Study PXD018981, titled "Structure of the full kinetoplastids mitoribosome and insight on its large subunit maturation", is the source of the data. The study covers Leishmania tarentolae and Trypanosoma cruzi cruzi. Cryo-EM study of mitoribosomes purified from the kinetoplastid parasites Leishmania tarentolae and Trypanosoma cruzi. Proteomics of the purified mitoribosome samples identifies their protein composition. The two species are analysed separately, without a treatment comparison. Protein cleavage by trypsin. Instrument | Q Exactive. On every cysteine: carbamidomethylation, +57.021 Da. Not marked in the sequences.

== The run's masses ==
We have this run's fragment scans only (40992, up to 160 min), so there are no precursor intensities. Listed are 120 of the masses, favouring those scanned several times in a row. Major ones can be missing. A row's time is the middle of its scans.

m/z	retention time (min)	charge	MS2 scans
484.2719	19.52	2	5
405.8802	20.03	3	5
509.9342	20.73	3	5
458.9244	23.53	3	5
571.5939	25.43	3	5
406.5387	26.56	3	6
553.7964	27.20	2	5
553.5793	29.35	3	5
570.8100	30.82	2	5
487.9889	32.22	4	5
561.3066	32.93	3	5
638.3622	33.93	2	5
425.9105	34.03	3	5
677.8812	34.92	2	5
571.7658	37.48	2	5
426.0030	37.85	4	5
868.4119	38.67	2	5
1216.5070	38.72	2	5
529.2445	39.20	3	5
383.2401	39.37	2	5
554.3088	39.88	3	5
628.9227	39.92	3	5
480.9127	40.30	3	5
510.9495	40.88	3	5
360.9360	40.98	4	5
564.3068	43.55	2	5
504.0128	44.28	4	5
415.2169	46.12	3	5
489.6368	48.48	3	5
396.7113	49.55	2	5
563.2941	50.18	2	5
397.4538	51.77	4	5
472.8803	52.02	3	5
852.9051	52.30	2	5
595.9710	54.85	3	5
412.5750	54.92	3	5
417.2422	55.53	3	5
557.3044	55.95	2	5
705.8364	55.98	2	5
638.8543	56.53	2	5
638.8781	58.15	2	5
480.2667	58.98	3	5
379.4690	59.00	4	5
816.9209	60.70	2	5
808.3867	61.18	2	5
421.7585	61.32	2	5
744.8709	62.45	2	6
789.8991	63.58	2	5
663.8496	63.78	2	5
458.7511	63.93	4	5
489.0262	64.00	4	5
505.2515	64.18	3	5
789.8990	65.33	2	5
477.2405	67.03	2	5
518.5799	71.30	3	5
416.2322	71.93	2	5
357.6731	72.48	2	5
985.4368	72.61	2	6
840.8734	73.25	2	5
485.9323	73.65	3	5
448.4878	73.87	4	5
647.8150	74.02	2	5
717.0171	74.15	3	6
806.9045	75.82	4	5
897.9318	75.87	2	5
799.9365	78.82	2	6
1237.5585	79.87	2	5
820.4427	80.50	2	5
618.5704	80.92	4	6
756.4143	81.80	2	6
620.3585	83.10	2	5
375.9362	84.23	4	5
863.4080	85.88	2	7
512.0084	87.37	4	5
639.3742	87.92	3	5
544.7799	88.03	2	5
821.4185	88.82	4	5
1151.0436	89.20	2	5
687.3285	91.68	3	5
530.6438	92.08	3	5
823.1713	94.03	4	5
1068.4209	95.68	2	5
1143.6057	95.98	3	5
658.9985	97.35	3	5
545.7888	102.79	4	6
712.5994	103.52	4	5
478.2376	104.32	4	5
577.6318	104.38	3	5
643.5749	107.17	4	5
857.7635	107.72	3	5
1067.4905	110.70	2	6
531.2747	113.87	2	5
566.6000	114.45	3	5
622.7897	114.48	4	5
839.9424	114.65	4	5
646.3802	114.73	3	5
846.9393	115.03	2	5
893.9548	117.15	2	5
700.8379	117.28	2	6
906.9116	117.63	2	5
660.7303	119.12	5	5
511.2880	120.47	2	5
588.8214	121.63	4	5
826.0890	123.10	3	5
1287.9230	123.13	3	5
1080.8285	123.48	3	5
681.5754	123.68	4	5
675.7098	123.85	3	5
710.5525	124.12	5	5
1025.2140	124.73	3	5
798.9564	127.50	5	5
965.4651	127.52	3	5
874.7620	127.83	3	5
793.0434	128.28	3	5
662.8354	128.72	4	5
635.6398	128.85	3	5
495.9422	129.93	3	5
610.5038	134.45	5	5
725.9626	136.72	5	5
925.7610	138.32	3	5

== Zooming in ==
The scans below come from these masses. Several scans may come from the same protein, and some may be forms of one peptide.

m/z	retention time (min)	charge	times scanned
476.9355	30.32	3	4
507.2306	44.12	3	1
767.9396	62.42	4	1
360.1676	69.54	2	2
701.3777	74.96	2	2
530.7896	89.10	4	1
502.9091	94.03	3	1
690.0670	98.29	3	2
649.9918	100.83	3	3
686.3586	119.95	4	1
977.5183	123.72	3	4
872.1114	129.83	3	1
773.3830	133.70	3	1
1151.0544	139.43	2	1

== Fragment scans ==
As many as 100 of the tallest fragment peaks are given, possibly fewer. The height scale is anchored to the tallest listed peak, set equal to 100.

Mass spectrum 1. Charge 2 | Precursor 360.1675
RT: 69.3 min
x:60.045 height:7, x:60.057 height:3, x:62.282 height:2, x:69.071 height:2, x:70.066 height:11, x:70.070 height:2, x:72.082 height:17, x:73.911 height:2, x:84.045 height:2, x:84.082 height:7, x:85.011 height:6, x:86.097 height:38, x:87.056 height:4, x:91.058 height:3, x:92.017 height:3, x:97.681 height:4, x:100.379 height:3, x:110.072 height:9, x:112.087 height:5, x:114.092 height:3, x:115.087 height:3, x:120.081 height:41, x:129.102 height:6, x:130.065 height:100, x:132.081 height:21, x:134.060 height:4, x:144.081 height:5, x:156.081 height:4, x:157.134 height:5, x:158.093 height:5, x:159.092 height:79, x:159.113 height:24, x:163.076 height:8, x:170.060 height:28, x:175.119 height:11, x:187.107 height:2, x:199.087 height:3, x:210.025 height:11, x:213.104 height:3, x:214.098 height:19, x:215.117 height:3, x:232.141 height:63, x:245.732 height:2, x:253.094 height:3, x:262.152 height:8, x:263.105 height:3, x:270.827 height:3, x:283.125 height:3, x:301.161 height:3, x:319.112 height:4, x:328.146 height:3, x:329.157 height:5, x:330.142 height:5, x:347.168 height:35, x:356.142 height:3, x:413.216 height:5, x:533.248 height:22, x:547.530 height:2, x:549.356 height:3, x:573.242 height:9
What each peak is: -
Best hit: not identified

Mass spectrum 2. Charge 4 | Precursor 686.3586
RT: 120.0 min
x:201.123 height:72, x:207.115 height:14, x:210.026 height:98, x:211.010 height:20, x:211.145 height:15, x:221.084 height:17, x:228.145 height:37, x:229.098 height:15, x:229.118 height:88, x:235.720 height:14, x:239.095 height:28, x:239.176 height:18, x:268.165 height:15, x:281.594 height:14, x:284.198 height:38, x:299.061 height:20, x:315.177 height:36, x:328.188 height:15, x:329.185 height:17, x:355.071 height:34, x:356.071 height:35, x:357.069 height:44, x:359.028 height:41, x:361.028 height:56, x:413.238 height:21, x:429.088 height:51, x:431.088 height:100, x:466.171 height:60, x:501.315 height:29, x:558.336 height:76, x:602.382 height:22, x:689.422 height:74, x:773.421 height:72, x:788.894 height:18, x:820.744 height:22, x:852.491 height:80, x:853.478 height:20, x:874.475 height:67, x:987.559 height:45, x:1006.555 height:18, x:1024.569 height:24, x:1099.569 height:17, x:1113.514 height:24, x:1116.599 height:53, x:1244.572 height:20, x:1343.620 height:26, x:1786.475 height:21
What each peak is: {"501.315": "y4", "558.336": "y5 +G", "773.421": "y7 +SQ", "874.475": "y8 +T", "987.559": "y9 +L", "1116.599": "y10 +E", "284.198": "b3 +ALV", "413.238": "b4 +E", "1099.569": "y10-17", "328.188": "int. VEV"}
Best hit: ALVEVLQNREEDMVELTSQGPTRK
ID confidence: 90%
From: Pentacotripeptide-repeat region of PRORP domain-containing protein (LtaPh_2017200, A0A640KET7)

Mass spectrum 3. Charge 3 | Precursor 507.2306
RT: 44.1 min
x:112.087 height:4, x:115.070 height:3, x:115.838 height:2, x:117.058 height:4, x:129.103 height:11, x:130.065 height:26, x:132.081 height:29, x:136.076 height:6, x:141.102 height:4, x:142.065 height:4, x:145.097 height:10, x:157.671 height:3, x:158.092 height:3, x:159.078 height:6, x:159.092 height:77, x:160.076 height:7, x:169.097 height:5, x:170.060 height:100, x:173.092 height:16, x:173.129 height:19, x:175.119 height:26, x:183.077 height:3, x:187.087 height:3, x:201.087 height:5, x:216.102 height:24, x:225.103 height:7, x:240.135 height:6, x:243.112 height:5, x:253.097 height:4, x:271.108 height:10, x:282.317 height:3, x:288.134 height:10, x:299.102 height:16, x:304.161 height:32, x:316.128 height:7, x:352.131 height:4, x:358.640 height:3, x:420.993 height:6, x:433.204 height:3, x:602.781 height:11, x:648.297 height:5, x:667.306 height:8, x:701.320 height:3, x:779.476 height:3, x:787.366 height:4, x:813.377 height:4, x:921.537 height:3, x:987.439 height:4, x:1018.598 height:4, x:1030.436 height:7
What each peak is: {"175.119": "y1 +R", "304.161": "y2 +E", "433.204": "y3 +E", "648.297": "y5 +NT", "602.781": "y10(2+)", "667.306": "y11(2+) +E", "316.128": "b2 +WE", "158.092": "y1-17", "787.366": "y6-17", "987.439": "y8-17", "288.134": "a2", "112.087": "Imm-R-17", "159.092": "Imm-W"}
Best hit: WEAEEARNTEER
ID confidence: 99%
From: Pentacotripeptide-repeat region of PRORP domain-containing protein (LtaPh_2017200, A0A640KET7)

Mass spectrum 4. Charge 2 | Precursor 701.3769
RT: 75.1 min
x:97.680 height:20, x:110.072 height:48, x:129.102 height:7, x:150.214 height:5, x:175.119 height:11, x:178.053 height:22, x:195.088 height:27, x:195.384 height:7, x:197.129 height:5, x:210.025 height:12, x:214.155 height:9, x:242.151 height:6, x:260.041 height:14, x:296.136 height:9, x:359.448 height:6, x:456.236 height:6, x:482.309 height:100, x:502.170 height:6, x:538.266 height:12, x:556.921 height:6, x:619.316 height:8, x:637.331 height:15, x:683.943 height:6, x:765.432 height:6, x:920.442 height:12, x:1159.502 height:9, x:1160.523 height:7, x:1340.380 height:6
What each peak is: {"175.119": "y1 +R", "482.309": "y4 +PPL", "765.432": "y7 +PAD", "195.088": "b2 +HG", "296.136": "b3 +T", "538.266": "b5 +LE", "637.331": "b6 +V", "920.442": "b9 +PAD", "619.316": "b6-18", "197.129": "int. VP", "110.072": "Imm-H"}
Best hit: HGTLEVPADPPLR
ID confidence: 99%
From: Pentacotripeptide-repeat region of PRORP domain-containing protein (LtaPh_2017200, A0A640KET7)

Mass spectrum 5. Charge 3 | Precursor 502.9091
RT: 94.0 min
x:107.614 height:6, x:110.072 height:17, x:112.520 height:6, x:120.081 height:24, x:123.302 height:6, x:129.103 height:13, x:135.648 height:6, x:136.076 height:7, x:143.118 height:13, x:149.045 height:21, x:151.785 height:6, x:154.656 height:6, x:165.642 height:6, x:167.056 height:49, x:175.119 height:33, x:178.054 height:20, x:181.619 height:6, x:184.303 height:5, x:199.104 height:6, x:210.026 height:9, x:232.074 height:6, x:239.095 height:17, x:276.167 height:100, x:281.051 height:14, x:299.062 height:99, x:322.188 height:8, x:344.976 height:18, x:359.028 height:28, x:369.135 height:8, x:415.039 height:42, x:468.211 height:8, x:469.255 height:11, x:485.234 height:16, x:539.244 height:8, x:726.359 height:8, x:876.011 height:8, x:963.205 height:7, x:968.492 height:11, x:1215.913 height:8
What each peak is: {"175.119": "y1 +R", "322.188": "y2 +F", "469.255": "y3 +F", "726.359": "y5 +QE", "968.492": "y7 +IE", "468.211": "b4", "539.244": "b5 +A", "143.118": "a2", "369.135": "int. ACH", "110.072": "Imm-H", "120.081": "Imm-F"}
Best hit: VACHAIEQEFFR
ID confidence: 99%
From: Uncharacterized protein (LtaPh_3007100, A0A640KT46)

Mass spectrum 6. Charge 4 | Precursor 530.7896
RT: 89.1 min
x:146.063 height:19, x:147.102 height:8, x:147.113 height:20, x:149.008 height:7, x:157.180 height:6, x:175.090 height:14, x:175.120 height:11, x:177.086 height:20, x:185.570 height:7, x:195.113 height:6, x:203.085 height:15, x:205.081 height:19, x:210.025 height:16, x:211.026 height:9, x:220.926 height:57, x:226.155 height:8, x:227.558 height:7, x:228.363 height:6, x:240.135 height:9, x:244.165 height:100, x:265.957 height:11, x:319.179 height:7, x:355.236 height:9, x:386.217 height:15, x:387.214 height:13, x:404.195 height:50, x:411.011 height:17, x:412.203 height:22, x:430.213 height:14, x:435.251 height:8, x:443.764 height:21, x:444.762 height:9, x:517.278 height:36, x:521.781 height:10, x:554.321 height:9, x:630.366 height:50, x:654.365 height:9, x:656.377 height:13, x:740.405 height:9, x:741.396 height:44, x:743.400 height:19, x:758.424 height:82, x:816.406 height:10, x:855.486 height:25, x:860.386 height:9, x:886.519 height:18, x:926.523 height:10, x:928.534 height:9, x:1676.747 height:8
What each peak is: -
Best hit: no peptide assigned

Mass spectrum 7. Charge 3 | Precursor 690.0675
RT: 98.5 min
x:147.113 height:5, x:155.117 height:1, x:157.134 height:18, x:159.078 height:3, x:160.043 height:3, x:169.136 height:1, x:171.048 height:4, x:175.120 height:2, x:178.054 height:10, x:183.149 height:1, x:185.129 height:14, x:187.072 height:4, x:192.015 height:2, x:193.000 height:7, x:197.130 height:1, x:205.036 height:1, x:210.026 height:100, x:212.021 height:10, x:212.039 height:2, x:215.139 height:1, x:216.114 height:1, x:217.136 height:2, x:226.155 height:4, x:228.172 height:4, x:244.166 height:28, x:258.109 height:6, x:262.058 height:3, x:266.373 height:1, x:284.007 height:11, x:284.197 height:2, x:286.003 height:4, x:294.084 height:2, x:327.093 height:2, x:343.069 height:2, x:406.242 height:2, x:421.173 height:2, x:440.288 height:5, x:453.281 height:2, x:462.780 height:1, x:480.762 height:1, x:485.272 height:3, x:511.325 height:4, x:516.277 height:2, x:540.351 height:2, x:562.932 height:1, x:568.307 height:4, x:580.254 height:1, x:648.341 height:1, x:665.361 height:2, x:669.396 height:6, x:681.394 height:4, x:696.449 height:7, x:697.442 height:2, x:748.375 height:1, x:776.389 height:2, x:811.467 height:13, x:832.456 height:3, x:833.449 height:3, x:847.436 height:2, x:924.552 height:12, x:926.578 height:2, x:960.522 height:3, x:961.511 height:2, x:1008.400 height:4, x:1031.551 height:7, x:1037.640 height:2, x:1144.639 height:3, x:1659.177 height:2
What each peak is: {"147.113": "y1 +K", "244.166": "y2 +P", "440.288": "y4 +PV", "511.325": "y5 +A", "696.449": "y7 +GK", "811.467": "y8 +D", "406.242": "y8(2+)", "924.552": "y9 +L", "462.780": "y9(2+)", "1037.640": "y10 +I", "185.129": "b2 +AI", "284.197": "b3 +V", "540.351": "b5 +KQ", "669.396": "b6 +E", "832.456": "b7 +Y", "960.522": "b8 +Q", "480.762": "b8(2+)", "1031.551": "b9 +A", "516.277": "b9(2+)", "1144.639": "b10 +I", "226.155": "y2-18", "157.134": "a2", "421.173": "int. QEY", "485.272": "int. VKQE"}
Best hit: AIVKQEYQAILDGKAPVPK
ID confidence: 99%
From: Pentacotripeptide-repeat region of PRORP domain-containing protein (LtaPh_2017200, A0A640KET7)

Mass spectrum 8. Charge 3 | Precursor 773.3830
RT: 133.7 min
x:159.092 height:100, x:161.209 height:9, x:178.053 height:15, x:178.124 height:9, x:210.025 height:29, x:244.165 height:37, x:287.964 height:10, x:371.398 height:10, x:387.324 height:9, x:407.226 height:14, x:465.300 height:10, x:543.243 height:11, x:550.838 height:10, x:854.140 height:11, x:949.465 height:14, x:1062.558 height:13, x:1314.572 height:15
What each peak is: {"244.165": "y2 +PK", "407.226": "y3 +Y", "949.465": "y9", "1062.558": "y10 +L", "159.092": "Imm-W"}
Best hit: QQEGEVAGSLWALDGGELAYPK
ID confidence: 60%
From: Pentacotripeptide-repeat region of PRORP domain-containing protein (LtaPh_2017200, A0A640KET7), if the peptide is right

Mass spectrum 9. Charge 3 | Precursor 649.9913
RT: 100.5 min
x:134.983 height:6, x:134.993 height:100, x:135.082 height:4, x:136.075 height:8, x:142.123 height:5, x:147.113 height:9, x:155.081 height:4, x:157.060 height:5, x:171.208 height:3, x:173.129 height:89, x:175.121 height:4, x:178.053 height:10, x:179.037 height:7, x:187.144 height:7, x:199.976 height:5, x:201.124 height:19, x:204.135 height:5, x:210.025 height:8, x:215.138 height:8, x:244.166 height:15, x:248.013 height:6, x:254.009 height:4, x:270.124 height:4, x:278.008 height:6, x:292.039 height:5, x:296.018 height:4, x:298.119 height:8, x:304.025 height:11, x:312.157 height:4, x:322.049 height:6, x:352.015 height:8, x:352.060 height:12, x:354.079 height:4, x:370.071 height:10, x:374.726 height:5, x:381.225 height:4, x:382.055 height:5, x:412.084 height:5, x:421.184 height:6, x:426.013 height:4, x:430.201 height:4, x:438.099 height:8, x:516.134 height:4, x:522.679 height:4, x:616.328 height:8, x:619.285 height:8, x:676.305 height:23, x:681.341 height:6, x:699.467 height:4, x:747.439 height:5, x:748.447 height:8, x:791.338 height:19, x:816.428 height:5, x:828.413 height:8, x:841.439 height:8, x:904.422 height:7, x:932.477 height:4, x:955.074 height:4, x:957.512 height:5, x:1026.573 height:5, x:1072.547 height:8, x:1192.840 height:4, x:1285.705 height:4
What each peak is: -
Best hit: unidentified

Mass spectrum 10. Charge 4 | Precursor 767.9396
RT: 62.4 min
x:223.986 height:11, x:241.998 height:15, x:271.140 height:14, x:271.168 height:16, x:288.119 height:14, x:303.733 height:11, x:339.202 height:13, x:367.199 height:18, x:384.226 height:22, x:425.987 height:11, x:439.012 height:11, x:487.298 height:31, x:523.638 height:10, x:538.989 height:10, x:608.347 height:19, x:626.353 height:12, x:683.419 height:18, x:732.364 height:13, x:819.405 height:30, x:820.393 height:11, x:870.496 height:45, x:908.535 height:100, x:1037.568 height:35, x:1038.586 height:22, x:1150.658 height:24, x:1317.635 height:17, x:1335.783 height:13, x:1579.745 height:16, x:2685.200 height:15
What each peak is: -
Best hit: none found

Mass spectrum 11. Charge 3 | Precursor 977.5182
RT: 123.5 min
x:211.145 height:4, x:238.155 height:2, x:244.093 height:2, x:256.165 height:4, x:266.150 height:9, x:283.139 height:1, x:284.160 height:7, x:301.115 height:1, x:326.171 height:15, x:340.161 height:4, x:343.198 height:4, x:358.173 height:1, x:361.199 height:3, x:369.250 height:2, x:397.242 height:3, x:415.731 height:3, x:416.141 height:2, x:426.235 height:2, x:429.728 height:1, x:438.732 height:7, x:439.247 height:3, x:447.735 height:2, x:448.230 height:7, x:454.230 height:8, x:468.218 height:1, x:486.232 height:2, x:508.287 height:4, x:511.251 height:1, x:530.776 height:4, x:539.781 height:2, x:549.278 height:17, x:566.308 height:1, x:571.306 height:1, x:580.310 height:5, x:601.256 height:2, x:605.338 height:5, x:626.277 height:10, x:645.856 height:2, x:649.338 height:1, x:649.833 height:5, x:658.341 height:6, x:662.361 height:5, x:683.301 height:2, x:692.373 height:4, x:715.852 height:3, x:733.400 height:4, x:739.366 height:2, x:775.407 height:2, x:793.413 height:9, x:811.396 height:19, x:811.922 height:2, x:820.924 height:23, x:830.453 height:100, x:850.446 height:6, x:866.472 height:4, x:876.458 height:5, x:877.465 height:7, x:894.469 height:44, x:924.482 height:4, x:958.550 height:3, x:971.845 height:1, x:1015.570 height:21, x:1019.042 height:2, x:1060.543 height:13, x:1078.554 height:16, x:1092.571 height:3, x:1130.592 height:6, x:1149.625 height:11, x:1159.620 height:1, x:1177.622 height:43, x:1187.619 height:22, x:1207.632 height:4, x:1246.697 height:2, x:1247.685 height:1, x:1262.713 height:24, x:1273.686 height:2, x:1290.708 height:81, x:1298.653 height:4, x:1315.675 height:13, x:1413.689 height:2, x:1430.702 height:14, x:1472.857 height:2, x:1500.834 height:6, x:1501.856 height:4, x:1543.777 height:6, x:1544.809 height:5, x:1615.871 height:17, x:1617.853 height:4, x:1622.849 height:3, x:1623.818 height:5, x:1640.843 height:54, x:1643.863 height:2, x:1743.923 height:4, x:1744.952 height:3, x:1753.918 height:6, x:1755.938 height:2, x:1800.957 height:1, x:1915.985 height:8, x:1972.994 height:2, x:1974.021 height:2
What each peak is: -
Best hit: no confident match

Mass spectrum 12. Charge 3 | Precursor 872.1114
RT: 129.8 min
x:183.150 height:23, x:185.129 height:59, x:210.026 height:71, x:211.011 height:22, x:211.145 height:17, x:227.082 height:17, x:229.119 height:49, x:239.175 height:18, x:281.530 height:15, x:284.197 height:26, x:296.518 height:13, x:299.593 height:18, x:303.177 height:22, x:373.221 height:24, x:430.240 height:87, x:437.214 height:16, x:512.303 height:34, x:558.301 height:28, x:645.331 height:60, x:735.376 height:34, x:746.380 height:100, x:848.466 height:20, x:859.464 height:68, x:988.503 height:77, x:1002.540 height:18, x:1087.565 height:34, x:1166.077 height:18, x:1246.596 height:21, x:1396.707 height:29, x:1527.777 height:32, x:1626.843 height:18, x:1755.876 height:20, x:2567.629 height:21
Compared with scan 2, the neutral mass is about 128.09 Da lighter. The peaks in common include scan 2's b3. Moved by the same mass: scan 2's y4 to 373.221 (y3 here), y5 to 430.240 (y4 here), y7 to 645.331 (y6 here), y8 to 746.380 (y7 here), y9 to 859.464 (y8 here).
What each peak is: {"373.221": "y3 +PTR", "430.240": "y4 +G", "558.301": "y5 +Q", "645.331": "y6 +S", "746.380": "y7 +T", "859.464": "y8 +L", "988.503": "y9 +E", "1087.565": "y10 +V", "1166.077": "y20(2+)", "185.129": "b2 +AL", "284.197": "b3 +V", "512.303": "b5 +EV", "1396.707": "b12", "1626.843": "b14 +MV", "1755.876": "b15 +E", "229.119": "int. VE"}
Best hit: ALVEVLQNREEDMVELTSQGPTR
ID confidence: 99%
From: Pentacotripeptide-repeat region of PRORP domain-containing protein (LtaPh_2017200, A0A640KET7)

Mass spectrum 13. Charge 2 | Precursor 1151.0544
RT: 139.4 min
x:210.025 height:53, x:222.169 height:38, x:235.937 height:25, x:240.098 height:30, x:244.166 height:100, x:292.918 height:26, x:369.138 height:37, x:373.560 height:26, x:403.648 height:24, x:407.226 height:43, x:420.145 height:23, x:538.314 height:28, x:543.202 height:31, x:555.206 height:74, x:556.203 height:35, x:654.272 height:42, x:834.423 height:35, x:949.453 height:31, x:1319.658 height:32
What each peak is: {"244.166": "y2 +PK", "407.226": "y3 +Y", "834.423": "y8", "949.453": "y9 +D", "1319.658": "y12 +WAL", "240.098": "b2 +(-17.03)-QQ", "369.138": "b3 +E", "555.206": "b5 +GE", "654.272": "b6 +V"}
Best hit: (-17.03)-QQEGEVAGSLWALDGGELAYPK
ID confidence: 90%
From: Pentacotripeptide-repeat region of PRORP domain-containing protein (LtaPh_2017200, A0A640KET7)

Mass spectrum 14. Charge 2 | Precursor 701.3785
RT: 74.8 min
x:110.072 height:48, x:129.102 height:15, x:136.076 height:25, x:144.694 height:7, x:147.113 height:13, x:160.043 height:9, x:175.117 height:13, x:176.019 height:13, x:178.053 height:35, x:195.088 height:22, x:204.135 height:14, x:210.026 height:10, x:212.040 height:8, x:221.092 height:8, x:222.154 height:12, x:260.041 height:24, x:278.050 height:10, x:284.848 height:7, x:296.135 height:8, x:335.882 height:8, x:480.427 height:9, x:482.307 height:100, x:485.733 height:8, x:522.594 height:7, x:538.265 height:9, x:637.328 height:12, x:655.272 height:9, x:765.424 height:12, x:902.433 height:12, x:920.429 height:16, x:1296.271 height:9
Same precursor as scan 4 and at about the same time. The peaks in common include that scan's b2, b3, b5, b6, y1, y4 and y7.
What each peak is: {"175.117": "y1 +R", "482.307": "y4 +PPL", "765.424": "y7 +PAD", "195.088": "b2 +HG", "296.135": "b3 +T", "538.265": "b5 +LE", "637.328": "b6 +V", "902.433": "b9-18", "110.072": "Imm-H"}
Best hit: HGTLEVPADPPLR
ID confidence: 99%
From: Pentacotripeptide-repeat region of PRORP domain-containing protein (LtaPh_2017200, A0A640KET7)

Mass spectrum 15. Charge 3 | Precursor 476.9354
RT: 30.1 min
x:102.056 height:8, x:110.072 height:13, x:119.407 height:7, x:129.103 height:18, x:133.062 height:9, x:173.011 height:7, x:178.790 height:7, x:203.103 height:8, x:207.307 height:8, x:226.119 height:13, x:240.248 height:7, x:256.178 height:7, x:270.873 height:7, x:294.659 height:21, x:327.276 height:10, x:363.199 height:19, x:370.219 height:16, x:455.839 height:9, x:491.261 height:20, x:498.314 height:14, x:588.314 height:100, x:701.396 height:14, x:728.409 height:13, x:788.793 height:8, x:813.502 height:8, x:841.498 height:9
What each peak is: {"363.199": "y3 +TSR", "491.261": "y4 +Q", "588.314": "y5 +P", "294.659": "y5(2+)", "701.396": "y6 +L", "256.178": "b2 +RV", "370.219": "b3 +N", "498.314": "b4 +K", "728.409": "b6 +TE", "841.498": "b7 +L", "813.502": "a7", "226.119": "int. PQ", "102.056": "Imm-E"}
Best hit: RVNKTELPQTSR
ID confidence: 99%
From: Uncharacterized protein (LtaPh_2716000, A0A640KLB1)

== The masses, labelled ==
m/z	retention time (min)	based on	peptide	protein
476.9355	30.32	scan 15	RVNKTELPQTSR	Uncharacterized protein (A0A640KLB1)
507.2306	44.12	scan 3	WEAEEARNTEER	Pentacotripeptide-repeat region of PRORP domain-containing protein (A0A640KET7)
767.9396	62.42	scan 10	unassigned	-
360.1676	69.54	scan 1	unassigned	-
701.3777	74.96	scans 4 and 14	HGTLEVPADPPLR	Pentacotripeptide-repeat region of PRORP domain-containing protein (A0A640KET7)
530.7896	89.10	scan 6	unassigned	-
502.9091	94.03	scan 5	VACHAIEQEFFR	Uncharacterized protein (A0A640KT46)
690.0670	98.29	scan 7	AIVKQEYQAILDGKAPVPK	Pentacotripeptide-repeat region of PRORP domain-containing protein (A0A640KET7)
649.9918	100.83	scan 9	unassigned	-
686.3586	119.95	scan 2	ALVEVLQNREEDMVELTSQGPTRK	Pentacotripeptide-repeat region of PRORP domain-containing protein (A0A640KET7)
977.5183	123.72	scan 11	unassigned	-
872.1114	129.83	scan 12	ALVEVLQNREEDMVELTSQGPTR	Pentacotripeptide-repeat region of PRORP domain-containing protein (A0A640KET7)
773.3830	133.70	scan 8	QQEGEVAGSLWALDGGELAYPK (uncertain)	Pentacotripeptide-repeat region of PRORP domain-containing protein (A0A640KET7), if the peptide is right
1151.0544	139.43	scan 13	(-17.03)-QQEGEVAGSLWALDGGELAYPK	Pentacotripeptide-repeat region of PRORP domain-containing protein (A0A640KET7)

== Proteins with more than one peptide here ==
- Scans 2, 3, 4, 7, 12, 13 and 14: 6 peptides of Pentacotripeptide-repeat region of PRORP domain-containing protein (LtaPh_2017200, A0A640KET7). These scans cover residues 747-768, 785-803, 904-927, 942-954 and 990-1001 of its 1018 residues. Scan 8 may belong here too.